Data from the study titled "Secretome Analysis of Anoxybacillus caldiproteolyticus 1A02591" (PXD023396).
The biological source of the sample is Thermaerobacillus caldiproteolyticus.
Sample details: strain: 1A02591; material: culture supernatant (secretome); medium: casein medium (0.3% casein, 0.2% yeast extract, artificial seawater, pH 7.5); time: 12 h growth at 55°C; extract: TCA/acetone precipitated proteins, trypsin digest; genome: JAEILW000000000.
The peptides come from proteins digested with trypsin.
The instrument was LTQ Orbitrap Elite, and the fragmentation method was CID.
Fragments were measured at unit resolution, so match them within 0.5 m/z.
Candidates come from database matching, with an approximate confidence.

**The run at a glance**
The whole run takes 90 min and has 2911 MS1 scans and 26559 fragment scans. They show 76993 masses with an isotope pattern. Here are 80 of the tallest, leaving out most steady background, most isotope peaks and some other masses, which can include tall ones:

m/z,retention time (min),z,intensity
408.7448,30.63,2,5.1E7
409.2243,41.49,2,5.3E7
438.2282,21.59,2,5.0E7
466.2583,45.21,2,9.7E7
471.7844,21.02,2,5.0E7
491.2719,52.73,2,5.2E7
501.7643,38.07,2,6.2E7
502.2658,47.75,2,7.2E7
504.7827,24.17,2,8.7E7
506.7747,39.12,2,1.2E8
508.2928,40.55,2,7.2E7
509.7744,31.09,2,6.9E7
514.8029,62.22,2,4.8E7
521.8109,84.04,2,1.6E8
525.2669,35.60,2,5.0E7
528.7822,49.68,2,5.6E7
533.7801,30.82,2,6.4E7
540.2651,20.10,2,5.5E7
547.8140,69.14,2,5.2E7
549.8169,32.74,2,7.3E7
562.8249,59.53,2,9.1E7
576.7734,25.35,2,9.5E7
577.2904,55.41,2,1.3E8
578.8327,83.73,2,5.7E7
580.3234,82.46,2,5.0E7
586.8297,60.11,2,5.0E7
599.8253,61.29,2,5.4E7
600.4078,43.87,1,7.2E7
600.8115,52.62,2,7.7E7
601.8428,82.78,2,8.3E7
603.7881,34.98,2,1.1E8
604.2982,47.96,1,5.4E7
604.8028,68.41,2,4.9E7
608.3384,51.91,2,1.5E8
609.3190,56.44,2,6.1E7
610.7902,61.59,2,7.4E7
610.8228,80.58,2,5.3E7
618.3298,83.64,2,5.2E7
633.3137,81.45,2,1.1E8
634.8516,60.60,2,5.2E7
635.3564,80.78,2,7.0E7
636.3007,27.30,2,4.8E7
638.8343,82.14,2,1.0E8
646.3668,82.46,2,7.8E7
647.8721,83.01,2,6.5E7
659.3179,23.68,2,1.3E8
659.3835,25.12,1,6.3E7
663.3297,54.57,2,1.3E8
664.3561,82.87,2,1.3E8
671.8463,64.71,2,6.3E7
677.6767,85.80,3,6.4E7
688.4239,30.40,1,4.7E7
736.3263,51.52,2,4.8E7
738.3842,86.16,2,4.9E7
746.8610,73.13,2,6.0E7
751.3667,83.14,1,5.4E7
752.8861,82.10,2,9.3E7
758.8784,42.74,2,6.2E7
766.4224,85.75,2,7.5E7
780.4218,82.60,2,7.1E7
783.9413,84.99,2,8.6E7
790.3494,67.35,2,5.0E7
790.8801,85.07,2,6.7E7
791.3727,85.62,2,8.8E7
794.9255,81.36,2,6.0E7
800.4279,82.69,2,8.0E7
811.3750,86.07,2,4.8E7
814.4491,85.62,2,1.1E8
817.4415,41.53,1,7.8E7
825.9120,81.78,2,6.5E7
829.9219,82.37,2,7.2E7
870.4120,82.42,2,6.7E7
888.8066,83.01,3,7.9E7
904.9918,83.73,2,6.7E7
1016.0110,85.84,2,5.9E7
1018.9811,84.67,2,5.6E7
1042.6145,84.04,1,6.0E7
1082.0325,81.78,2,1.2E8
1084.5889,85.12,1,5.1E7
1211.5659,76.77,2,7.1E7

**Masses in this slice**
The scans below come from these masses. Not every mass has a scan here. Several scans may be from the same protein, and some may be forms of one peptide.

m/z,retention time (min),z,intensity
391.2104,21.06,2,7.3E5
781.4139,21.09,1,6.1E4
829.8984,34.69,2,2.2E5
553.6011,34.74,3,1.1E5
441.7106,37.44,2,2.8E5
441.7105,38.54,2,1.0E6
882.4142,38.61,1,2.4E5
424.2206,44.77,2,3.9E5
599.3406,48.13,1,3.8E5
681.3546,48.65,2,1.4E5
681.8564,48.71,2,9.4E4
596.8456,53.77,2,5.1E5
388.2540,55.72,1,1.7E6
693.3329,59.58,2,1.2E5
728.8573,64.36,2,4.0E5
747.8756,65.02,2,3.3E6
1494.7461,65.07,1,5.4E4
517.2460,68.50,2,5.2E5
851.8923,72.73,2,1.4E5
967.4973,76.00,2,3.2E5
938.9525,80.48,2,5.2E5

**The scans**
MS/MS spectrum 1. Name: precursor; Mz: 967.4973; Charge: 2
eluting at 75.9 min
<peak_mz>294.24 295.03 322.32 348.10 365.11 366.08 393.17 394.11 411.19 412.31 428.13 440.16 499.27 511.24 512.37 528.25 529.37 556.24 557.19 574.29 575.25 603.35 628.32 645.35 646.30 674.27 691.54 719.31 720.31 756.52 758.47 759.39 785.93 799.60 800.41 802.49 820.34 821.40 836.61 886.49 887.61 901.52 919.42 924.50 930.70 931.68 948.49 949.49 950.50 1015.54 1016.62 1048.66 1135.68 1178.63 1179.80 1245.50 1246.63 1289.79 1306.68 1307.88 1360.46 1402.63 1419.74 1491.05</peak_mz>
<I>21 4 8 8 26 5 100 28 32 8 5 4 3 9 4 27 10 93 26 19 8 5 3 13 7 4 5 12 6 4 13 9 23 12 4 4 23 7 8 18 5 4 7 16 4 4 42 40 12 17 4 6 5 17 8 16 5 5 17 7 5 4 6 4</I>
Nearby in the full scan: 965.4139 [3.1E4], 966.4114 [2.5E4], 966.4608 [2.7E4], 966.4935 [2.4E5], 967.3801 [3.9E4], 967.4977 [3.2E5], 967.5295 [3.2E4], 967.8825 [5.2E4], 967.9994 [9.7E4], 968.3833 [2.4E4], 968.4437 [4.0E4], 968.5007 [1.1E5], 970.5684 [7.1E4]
Best match: GGSLEAIQYESPVASAQVK
Certainty: 90%
Peak labels: y10-H2O(2+) = 499.27 | y6 = 603.35 | b7 = 628.32 | b8 = 756.52 | y8 = 799.60 | y8 M+1 = 800.41 | y9 = 886.49 | y9 M+1 = 887.61 | b9 = 919.42 | y10 = 1015.54 | y10 M+1 = 1016.62 | b11 = 1135.68 | y11 = 1178.63 | y11 M+1 = 1179.80 | y12 = 1306.68 | b14 = 1402.63 | y13 = 1419.74

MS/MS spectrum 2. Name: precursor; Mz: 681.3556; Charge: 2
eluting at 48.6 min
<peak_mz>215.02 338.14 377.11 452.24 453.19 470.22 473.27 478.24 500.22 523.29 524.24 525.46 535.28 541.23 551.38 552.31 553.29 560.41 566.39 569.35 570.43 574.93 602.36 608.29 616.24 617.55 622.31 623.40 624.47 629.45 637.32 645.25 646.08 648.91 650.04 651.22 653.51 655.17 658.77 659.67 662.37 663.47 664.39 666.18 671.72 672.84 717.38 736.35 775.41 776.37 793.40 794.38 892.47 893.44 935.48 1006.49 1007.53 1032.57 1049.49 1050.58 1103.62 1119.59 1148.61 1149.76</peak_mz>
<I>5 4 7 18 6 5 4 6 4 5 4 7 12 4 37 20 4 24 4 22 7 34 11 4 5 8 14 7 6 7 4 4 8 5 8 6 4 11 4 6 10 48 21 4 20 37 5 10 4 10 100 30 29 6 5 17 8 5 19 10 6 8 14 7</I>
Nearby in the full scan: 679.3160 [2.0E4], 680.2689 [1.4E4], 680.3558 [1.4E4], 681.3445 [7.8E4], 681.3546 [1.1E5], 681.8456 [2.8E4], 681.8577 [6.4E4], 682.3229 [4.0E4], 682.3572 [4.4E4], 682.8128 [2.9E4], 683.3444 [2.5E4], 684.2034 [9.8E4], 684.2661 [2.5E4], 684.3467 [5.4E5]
Best match: EILNVGNSGTTTR
Certainty: 99%
Peak labels: b3-H2O = 338.14 | y3 = 377.11 | b4-H2O = 452.24 | b4 = 470.22 | y4 = 478.24 | y5 = 535.28 | b5-H2O or y11-H2O(2+) = 551.38 | y11(2+) = 560.41 | b5 = 569.35 | b5 M+1 = 570.43 | y6 = 622.31 | y6 M+1 = 623.40 | parent-H2O(2+) = 672.84 | y7 = 736.35 | y8-H2O = 775.41 | y8-NH3 = 776.37 | y8 = 793.40 | y8 M+1 = 794.38 | y9 = 892.47 | y9 M+1 = 893.44 | y10 = 1006.49 | y10 M+1 = 1007.53 | y11 = 1119.59

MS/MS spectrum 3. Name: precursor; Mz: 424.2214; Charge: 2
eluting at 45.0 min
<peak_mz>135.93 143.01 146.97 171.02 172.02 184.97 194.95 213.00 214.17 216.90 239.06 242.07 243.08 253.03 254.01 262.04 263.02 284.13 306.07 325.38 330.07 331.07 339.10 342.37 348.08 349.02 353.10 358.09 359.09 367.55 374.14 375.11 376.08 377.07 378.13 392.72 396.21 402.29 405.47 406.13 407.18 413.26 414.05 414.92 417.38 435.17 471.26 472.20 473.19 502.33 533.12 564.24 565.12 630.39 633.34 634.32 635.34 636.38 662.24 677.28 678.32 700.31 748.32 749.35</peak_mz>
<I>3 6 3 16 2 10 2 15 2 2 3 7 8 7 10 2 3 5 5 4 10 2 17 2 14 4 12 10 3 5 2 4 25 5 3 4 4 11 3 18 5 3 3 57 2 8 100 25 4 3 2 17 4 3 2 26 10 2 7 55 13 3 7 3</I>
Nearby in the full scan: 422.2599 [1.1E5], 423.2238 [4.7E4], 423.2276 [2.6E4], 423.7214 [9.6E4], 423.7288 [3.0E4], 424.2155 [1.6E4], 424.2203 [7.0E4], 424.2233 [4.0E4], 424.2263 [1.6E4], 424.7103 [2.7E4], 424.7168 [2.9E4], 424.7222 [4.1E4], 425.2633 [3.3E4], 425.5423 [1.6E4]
Best match: VALEEMR
Certainty: 98%
Peak labels: a2 = 143.01 | b2 = 171.02 | b3 = 284.13 | y2 = 306.07 | y5(2+) = 339.10 | b4 = 413.26 | parent-H2O(2+) = 414.92 | y3 = 435.17 | y4 = 564.24 | y4 M+1 = 565.12 | y5 = 677.28 | y5 M+1 = 678.32 | y6 = 748.32 | y6 M+1 = 749.35

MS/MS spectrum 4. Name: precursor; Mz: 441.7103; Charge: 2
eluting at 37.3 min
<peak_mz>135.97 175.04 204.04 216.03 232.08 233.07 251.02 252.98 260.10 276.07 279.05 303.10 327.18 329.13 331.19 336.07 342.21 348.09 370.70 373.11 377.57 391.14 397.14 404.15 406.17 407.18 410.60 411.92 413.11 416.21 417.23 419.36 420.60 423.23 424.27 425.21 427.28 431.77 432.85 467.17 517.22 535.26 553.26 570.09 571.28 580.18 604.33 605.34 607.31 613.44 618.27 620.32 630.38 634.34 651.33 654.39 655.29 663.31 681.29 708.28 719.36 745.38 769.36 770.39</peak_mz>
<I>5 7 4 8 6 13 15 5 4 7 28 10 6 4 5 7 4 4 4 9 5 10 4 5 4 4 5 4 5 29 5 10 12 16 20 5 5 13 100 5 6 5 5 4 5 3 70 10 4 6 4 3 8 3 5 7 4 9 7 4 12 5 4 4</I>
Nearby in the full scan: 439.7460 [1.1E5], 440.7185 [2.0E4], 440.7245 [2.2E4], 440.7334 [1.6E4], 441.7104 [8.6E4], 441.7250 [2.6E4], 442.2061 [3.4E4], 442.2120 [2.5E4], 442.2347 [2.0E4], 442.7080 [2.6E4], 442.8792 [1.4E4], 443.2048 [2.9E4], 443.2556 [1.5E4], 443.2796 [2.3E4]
Best match: YN[Deamidated]GMLQR
Certainty: 99%
Peak labels: y1 = 175.04 | a2 = 251.02 | b2 = 279.05 | y2 = 303.10 | b3 = 336.07 | y3 = 416.21 | y3 M+1 = 417.23 | parent-H2O(2+) = 432.85 | b4 = 467.17 | b5 = 580.18 | y5 = 604.33 | y5 M+1 = 605.34 | b6 = 708.28 | y6 = 719.36

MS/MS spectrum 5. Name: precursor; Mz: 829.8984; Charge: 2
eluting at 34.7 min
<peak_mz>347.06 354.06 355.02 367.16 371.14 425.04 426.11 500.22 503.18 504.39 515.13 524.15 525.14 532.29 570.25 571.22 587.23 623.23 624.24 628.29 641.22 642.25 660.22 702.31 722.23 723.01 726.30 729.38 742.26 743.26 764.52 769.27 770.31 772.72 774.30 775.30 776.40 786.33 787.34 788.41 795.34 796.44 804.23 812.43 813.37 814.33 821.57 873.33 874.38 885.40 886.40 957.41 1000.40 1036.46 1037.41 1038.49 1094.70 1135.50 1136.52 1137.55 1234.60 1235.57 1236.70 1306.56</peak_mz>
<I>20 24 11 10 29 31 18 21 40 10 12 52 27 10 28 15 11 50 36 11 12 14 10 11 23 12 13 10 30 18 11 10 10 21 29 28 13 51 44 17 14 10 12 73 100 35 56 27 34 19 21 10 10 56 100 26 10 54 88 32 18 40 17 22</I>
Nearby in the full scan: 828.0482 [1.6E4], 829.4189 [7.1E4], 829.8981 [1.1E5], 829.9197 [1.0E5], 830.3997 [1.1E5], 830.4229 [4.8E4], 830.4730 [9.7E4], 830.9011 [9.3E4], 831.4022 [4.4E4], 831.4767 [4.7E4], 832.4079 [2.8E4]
Best match: DTHAVVYVNQNNER
Certainty: 99%
Peak labels: b3 = 354.06 | b4 = 425.04 | b9(2+) = 500.22 | y4-NH3 = 515.13 | b5 = 524.15 | y4 = 532.29 | b6 = 623.23 | y5-H2O = 642.25 | y5 = 660.22 | y6 = 774.30 | b7 = 786.33 | y7 = 873.33 | b8 = 885.40 | y8 = 1036.46 | y9 = 1135.50 | y10 = 1234.60

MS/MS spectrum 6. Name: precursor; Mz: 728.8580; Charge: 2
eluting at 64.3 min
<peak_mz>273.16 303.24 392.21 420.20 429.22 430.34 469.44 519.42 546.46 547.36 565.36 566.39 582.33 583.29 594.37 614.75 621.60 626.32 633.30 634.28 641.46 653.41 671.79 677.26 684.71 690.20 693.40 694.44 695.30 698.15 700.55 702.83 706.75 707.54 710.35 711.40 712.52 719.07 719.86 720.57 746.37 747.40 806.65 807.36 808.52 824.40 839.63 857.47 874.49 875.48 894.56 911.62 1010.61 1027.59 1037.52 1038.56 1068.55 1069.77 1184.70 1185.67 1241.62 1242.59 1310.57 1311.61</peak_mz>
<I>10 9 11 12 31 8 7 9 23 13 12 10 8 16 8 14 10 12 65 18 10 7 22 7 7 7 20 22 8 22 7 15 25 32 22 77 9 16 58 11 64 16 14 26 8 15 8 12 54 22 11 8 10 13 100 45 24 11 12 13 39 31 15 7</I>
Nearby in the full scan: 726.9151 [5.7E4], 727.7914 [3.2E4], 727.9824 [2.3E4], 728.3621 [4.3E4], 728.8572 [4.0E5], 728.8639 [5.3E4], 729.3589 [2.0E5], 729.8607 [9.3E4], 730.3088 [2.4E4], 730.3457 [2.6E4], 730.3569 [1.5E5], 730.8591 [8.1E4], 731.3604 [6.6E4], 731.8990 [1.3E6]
Best match: NTGFYQLSNEGVK
Certainty: 99%
Peak labels: b3 = 273.16 | y3 = 303.24 | a4 = 392.21 | b4 = 420.20 | y9(2+) = 519.42 | b5 = 583.29 | y11(2+) = 621.60 | y6 = 633.30 | y6 M+1 = 634.28 | y12(2+) = 671.79 | b6-H2O = 693.40 | b6 = 711.40 | b6 M+1 = 712.52 | parent-H2O(2+) = 719.86 | y7 = 746.37 | y7 M+1 = 747.40 | b7-NH3 = 807.36 | b7-NH3 M+1 = 808.52 | b7 = 824.40 | y8-NH3 = 857.47 | y8 = 874.49 | y8 M+1 = 875.48 | y9 = 1037.52 | y9 M+1 = 1038.56 | y10 = 1184.70 | y11 = 1241.62 | y11 M+1 = 1242.59 | b12 = 1310.57 | b12 M+1 = 1311.61

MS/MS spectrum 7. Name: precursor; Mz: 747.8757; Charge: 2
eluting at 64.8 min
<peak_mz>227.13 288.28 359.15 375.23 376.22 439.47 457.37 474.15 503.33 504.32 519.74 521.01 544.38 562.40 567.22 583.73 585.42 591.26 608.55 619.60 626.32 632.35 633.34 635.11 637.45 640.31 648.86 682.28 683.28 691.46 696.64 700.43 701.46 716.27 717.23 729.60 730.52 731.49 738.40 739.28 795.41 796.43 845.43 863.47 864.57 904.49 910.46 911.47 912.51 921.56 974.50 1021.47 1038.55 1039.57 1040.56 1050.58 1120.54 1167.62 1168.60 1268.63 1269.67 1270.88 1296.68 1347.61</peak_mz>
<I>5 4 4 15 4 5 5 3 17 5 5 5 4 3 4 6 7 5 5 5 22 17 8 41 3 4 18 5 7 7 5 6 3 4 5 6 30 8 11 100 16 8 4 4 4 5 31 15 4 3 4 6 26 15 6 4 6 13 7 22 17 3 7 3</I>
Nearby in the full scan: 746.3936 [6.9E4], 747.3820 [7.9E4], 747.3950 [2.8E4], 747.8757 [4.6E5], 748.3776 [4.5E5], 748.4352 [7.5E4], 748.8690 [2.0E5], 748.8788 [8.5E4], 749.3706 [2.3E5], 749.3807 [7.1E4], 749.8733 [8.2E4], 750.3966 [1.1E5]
Best match: LLTEQDYEQSLR
Certainty: 99%
Peak labels: b2 = 227.13 | y2 = 288.28 | y3 = 375.23 | y3 M+1 = 376.22 | b4 = 457.37 | y4 = 503.33 | y4 M+1 = 504.32 | y8(2+) = 519.74 | b5 = 585.42 | y5 = 632.35 | y5 M+1 = 633.34 | y10(2+) = 635.11 | b6-NH3 = 683.28 | y11(2+) = 691.46 | b6 = 700.43 | b6 M+1 = 701.46 | parent-H2O(2+) = 739.28 | y6 = 795.41 | y6 M+1 = 796.43 | b7-H2O = 845.43 | b7 = 863.47 | y7 = 910.46 | y7 M+1 = 911.47 | b8-H2O = 974.50 | y8-NH3 = 1021.47 | y8 = 1038.55 | y8 M+1 = 1039.57 | b9 = 1120.54 | y9 = 1167.62 | y9 M+1 = 1168.60 | y10 = 1268.63 | y10 M+1 = 1269.67

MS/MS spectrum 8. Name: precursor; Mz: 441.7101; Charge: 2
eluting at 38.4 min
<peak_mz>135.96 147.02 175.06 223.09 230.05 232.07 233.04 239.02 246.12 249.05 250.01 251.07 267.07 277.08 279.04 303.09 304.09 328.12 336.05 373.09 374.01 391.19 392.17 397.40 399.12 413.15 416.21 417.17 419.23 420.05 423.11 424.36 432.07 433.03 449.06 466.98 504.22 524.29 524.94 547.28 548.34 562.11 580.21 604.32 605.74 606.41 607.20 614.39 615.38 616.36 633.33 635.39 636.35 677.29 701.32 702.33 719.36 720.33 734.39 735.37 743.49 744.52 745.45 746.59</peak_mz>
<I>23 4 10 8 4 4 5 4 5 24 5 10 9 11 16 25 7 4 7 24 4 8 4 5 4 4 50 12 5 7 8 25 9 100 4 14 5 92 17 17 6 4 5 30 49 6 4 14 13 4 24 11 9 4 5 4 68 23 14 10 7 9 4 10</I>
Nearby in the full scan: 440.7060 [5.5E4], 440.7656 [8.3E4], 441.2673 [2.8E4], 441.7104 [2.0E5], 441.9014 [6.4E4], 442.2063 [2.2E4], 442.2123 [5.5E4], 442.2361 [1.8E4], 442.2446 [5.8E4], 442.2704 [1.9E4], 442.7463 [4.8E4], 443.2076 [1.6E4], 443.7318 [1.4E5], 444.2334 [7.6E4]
The same precursor as scan 4. Recurring here: that scan's b3, b4, b5, y1, y2, y3, y5 and y6.
Best match: YN[Deamidated]GMLQR
Certainty: 99%
Peak labels: y1 = 175.06 | a2 = 251.07 | b2 = 279.04 | y2 = 303.09 | b3 = 336.05 | y3-NH3 = 399.12 | y3 = 416.21 | y3 M+1 = 417.17 | parent-H2O(2+) = 433.03 | b4-H2O = 449.06 | b4 = 466.98 | y4 = 547.28 | y4 M+1 = 548.34 | b5-H2O = 562.11 | b5 = 580.21 | y5 = 604.32 | y6-H2O = 701.32 | y6 = 719.36 | y6 M+1 = 720.33

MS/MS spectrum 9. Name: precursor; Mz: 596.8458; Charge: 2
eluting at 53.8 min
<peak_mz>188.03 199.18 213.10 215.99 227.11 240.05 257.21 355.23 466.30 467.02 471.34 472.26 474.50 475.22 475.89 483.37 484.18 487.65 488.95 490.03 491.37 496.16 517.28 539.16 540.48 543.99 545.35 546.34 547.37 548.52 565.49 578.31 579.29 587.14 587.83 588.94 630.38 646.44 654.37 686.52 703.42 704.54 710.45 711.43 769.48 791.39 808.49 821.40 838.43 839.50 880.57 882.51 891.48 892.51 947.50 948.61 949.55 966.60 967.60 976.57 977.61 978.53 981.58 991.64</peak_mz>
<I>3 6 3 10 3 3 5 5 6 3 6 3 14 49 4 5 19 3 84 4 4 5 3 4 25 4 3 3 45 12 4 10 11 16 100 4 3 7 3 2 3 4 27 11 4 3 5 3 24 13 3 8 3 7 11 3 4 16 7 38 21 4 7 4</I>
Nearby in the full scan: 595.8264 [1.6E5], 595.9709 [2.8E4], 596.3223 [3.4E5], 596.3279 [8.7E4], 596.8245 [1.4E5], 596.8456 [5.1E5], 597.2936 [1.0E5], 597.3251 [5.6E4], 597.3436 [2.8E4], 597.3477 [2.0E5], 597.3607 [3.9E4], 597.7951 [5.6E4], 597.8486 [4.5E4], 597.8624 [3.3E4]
Best match: LLQQYPFKR
Certainty: 99%
Peak labels: a2 = 199.18 | b3 = 355.23 | b4-NH3 = 466.30 | b4 = 483.37 | y7(2+) = 484.18 | y8(2+) = 540.48 | y4 = 547.37 | y4 M+1 = 548.52 | parent-H2O(2+) = 587.83 | b5 = 646.44 | y5 = 710.45 | y5 M+1 = 711.43 | y6 = 838.43 | y6 M+1 = 839.50 | y7-NH3 = 949.55 | y7 = 966.60 | y7 M+1 = 967.60

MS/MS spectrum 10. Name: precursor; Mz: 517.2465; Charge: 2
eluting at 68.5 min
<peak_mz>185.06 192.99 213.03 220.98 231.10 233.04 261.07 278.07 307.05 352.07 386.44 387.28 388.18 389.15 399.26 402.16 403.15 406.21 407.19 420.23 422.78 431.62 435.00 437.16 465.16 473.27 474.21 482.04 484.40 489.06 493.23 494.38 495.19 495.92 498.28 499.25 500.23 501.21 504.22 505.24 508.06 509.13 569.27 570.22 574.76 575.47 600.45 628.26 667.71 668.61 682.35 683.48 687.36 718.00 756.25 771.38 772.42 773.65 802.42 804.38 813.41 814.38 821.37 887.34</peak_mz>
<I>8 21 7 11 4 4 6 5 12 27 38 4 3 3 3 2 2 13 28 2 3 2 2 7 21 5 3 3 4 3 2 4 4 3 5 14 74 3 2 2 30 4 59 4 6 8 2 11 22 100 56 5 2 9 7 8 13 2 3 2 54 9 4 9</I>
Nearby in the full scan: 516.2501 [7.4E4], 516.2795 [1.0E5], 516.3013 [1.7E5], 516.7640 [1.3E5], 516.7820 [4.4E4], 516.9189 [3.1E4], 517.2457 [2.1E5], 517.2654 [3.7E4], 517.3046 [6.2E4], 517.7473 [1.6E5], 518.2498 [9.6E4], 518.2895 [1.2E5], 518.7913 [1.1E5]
Best match: GYMLYQMK
Certainty: 99%
Peak labels: a2 = 192.99 | b2 = 220.98 | y2-NH3 = 261.07 | y2 = 278.07 | b3 = 352.07 | y3-NH3 = 389.15 | y3 = 406.21 | y6(2+) = 407.19 | a4 = 437.16 | b4 = 465.16 | parent-H2O(2+) = 508.06 | y4 = 569.27 | y4 M+1 = 570.22 | b5 = 628.26 | y5 = 682.35 | y5 M+1 = 683.48 | b6 = 756.25 | y6 = 813.41 | y6 M+1 = 814.38 | b7 = 887.34

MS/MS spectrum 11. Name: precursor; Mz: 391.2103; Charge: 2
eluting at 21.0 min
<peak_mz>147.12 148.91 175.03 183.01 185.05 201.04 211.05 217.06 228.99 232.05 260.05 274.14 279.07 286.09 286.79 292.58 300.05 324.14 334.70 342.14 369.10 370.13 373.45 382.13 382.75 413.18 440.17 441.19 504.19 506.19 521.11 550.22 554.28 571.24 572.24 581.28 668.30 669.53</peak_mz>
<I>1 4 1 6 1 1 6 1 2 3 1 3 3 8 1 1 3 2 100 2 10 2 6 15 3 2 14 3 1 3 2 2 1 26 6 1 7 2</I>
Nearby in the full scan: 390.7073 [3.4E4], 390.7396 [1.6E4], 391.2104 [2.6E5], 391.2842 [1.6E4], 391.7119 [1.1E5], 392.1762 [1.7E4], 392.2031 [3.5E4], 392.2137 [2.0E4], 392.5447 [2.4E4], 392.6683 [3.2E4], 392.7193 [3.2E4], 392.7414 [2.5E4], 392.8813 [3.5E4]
Best match: LPMAHGR
Certainty: 99%
Peak labels: y1 = 175.03 | a2 = 183.01 | b2 = 211.05 | y2 = 232.05 | y5(2+) = 286.09 | b3-H2O = 324.14 | y6(2+) = 334.70 | b3 = 342.14 | y3 = 369.10 | y3 M+1 = 370.13 | parent-H2O(2+) = 382.13 | b4 = 413.18 | y4 = 440.17 | y4 M+1 = 441.19 | b5 = 550.22 | y5 = 571.24 | y5 M+1 = 572.24 | y6 = 668.30

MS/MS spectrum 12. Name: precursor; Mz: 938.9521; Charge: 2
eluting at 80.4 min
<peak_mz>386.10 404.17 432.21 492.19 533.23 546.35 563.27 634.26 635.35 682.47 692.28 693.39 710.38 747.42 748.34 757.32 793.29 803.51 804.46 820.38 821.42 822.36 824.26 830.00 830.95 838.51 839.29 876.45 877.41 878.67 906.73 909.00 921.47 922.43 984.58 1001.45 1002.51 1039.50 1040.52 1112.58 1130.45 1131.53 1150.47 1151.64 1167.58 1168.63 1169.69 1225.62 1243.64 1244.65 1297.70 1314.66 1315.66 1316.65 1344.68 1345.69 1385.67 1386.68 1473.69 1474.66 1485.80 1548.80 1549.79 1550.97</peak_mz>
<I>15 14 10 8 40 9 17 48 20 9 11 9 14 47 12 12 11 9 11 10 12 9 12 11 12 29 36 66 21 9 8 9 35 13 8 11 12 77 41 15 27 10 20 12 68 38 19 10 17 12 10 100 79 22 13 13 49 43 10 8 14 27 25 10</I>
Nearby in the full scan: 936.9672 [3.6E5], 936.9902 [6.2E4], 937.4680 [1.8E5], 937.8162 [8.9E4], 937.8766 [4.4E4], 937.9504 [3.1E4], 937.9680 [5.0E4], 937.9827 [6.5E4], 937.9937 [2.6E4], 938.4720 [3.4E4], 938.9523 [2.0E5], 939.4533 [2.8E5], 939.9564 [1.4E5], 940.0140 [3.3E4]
Best match: LSQYAFQYELTEEQK
Certainty: 99%
Peak labels: y3 = 404.17 | b4 = 492.19 | y4 = 533.23 | b5-NH3 = 546.35 | b5 = 563.27 | y5 = 634.26 | y5 M+1 = 635.35 | a6 = 682.47 | b6-H2O = 692.28 | b6 = 710.38 | y6 = 747.42 | y6 M+1 = 748.34 | b7-H2O = 820.38 | b7-NH3 = 821.42 | b7 = 838.51 | y13(2+) = 839.29 | y7 = 876.45 | y7 M+1 = 877.41 | b8 = 1001.45 | y8 = 1039.50 | y8 M+1 = 1040.52 | b9-H2O = 1112.58 | b9 = 1130.45 | b9 M+1 = 1131.53 | y9 = 1167.58 | y9 M+1 = 1168.63 | b10-H2O = 1225.62 | b10 = 1243.64 | b10 M+1 = 1244.65 | y10 = 1314.66 | y10 M+1 = 1315.66 | b11 = 1344.68 | b11 M+1 = 1345.69 | y11 = 1385.67 | y11 M+1 = 1386.68 | b12 = 1473.69 | b12 M+1 = 1474.66 | y12 = 1548.80 | y12 M+1 = 1549.79

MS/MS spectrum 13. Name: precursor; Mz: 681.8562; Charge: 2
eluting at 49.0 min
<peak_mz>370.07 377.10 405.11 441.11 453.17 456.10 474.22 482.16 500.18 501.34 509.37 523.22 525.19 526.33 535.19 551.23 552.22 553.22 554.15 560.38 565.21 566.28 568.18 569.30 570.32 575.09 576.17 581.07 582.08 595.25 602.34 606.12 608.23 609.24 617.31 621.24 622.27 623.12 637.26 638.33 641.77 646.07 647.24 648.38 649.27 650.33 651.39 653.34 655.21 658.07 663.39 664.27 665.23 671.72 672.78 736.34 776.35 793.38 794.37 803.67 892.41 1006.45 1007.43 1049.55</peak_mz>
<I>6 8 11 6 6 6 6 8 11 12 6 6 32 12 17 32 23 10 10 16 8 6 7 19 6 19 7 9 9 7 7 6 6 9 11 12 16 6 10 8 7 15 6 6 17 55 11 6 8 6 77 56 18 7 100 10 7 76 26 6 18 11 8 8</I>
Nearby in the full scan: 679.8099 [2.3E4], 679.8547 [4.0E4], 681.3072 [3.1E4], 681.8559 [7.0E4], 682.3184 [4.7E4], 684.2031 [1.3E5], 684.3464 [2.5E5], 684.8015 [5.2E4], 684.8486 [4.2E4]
Best match: EILNVGNSGTTTR at M+1
Certainty: 99%
Peak labels: y3 = 377.10 | b4-NH3 = 453.17 | y5 = 535.19 | b5-H2O or y11-H2O(2+) = 551.23 | y11(2+) = 560.38 | b5 = 569.30 | b5 M+1 = 570.32 | b6-NH3 = 609.24 | y6 = 622.27 | y6 M+1 = 623.12 | parent-H2O(2+) = 672.78 | y7 = 736.34 | y8-NH3 = 776.35 | y8 = 793.38 | y8 M+1 = 794.37 | y9 = 892.41 | y10 = 1006.45 | y10 M+1 = 1007.43

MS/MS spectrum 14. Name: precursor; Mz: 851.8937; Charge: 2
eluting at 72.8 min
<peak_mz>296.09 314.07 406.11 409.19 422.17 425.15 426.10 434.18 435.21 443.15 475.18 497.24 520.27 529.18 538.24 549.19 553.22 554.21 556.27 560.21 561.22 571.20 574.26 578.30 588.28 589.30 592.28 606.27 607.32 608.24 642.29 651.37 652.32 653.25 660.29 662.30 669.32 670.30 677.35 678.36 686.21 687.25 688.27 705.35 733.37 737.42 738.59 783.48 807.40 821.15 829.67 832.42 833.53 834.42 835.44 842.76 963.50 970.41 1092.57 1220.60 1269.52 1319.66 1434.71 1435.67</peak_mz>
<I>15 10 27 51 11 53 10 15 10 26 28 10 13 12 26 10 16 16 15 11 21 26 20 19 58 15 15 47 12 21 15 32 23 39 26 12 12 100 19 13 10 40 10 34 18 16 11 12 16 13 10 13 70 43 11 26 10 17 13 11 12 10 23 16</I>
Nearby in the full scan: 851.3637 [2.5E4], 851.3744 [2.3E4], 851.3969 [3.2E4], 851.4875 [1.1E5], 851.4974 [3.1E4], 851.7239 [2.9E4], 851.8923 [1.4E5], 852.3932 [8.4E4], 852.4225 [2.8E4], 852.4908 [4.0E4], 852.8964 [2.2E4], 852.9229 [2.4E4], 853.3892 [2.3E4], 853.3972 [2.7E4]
Best match: HMDVQEMVALDSEAK
Certainty: 99%
Peak labels: y4 = 434.18 | y5 = 549.19 | y12-H2O(2+) = 651.37 | y12(2+) = 660.29 | y6 = 662.30 | y7 = 733.37 | y14(2+) = 783.48 | y8 = 832.42 | parent-H2O(2+) = 842.76 | y9 = 963.50 | b8 = 970.41 | y10 = 1092.57 | y11 = 1220.60 | b11 = 1269.52 | y12 = 1319.66 | y13 = 1434.71 | y13 M+1 = 1435.67

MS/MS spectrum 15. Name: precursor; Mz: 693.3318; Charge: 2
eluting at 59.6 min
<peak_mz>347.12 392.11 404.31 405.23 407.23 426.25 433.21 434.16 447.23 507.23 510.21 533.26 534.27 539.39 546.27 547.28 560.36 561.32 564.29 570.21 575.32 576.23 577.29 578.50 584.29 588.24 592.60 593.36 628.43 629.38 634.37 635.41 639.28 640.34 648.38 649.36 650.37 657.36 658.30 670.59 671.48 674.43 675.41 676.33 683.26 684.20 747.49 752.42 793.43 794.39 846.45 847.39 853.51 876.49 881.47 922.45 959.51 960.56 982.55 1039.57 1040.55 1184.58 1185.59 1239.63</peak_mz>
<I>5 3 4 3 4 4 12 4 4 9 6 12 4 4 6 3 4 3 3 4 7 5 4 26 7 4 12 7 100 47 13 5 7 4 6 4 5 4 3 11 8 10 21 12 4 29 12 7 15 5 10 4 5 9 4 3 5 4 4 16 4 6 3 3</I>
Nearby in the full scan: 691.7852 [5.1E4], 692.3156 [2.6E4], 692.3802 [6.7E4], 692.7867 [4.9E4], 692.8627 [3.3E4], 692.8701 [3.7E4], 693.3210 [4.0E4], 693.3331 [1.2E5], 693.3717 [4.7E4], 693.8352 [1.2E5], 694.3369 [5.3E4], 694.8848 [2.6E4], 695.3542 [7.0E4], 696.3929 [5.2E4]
Relative to scan 12, the neutral mass is about 491.24 Da lighter. Shared peaks include scan 12's y3, y4, y5, y6, y7 and y8. Moved by the same mass: that scan's b8 to 510.21 (b4 here), b9 to 639.28 (b5 here), b10 to 752.42 (b6 here), b11 to 853.51 (b7 here), b12 to 982.55 (b8 here).
Best match: AFQYELTEEQK
Certainty: 99%
Peak labels: y3 = 404.31 | b4 = 510.21 | y4 = 533.26 | y4 M+1 = 534.27 | y9(2+) = 584.29 | y5 = 634.37 | y5 M+1 = 635.41 | b5 = 639.28 | b5 M+1 = 640.34 | parent-H2O(2+) = 684.20 | y6 = 747.49 | b6 = 752.42 | b7 = 853.51 | y7 = 876.49 | b8 = 982.55 | y8 = 1039.57 | y8 M+1 = 1040.55 | b10 = 1239.63

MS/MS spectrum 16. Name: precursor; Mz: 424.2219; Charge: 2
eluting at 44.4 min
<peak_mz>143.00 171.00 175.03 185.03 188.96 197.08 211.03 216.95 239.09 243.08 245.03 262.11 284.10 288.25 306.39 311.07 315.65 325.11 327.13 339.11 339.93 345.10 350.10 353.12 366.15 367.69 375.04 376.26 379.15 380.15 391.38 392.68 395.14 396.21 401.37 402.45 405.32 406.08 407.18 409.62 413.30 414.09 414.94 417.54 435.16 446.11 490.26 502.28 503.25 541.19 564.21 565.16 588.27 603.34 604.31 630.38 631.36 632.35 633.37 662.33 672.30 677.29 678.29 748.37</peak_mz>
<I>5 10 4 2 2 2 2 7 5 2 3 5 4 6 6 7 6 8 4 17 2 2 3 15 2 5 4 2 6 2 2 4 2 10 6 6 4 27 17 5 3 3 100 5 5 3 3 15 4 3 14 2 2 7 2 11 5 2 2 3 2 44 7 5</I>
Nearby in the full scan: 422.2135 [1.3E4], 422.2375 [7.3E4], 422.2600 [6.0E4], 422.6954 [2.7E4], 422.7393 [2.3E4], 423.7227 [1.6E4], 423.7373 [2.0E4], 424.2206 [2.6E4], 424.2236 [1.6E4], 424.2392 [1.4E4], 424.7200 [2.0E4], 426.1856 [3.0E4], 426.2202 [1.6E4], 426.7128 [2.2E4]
Same precursor as scan 3. The peaks in common include that scan's b2, b3, b4, y3, y4, y5, y5(2+) and y6.
Best match: VALEEMR
Certainty: 99%
Peak labels: a2 = 143.00 | b2 = 171.00 | y1 = 175.03 | b3 = 284.10 | y5(2+) = 339.11 | b4-H2O = 395.14 | b4-NH3 = 396.21 | b4 = 413.30 | parent-H2O(2+) = 414.94 | y3 = 435.16 | y4 = 564.21 | y4 M+1 = 565.16 | y5 = 677.29 | y5 M+1 = 678.29 | y6 = 748.37

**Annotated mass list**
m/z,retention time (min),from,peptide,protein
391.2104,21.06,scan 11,LPMAHGR,Putative acetyltransferase (A0A7V9Z5E4)
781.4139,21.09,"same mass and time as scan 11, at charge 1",LPMAHGR,Putative acetyltransferase (A0A7V9Z5E4)
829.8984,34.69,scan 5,DTHAVVYVNQNNER,Putative acetyltransferase (A0A7V9Z5E4)
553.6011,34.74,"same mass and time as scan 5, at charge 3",DTHAVVYVNQNNER,Putative acetyltransferase (A0A7V9Z5E4)
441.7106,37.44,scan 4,YN[Deamidated]GMLQR,Putative acetyltransferase (A0A7V9Z5E4)
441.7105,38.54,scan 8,YN[Deamidated]GMLQR,Putative acetyltransferase (A0A7V9Z5E4)
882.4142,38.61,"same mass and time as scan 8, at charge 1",YN[Deamidated]GMLQR,Putative acetyltransferase (A0A7V9Z5E4)
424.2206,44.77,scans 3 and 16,VALEEMR,Putative acetyltransferase (A0A7V9Z5E4)
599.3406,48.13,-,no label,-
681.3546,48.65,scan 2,EILNVGNSGTTTR,aroA
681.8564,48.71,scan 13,EILNVGNSGTTTR at M+1,aroA
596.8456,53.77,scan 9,LLQQYPFKR,Putative acetyltransferase (A0A7V9Z5E4)
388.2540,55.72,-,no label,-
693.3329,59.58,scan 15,AFQYELTEEQK,Putative acetyltransferase (A0A7V9Z5E4)
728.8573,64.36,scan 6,NTGFYQLSNEGVK,Putative acetyltransferase (A0A7V9Z5E4)
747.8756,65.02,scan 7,LLTEQDYEQSLR,Putative acetyltransferase (A0A7V9Z5E4)
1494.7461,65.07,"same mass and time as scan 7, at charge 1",LLTEQDYEQSLR,Putative acetyltransferase (A0A7V9Z5E4)
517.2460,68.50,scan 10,GYMLYQMK,Putative acetyltransferase (A0A7V9Z5E4)
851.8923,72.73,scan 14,HMDVQEMVALDSEAK,Putative acetyltransferase (A0A7V9Z5E4)
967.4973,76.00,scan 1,GGSLEAIQYESPVASAQVK,aroA
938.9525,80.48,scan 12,LSQYAFQYELTEEQK,Putative acetyltransferase (A0A7V9Z5E4)

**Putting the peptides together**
- Scans 1, 2 and 13: 2 peptides of 3-phosphoshikimate 1-carboxyvinyltransferase (aroA, A0A7V9Z6M5, Thermaerobacillus caldiproteolyticus). These scans cover residues 85-97 and 152-170 of its 429 residues.
- Scans 3, 4, 5, 6, 7, 8, 9, 10, 11, 12, 14, 15 and 16: 11 peptides of Putative acetyltransferase (HNR31_001058, A0A7V9Z5E4, Thermaerobacillus caldiproteolyticus). These scans cover residues 6-32, 97-103, 144-150, 174-180, 193-206, 208-215, 218-232, 286-294 and 311-323 of its 393 residues.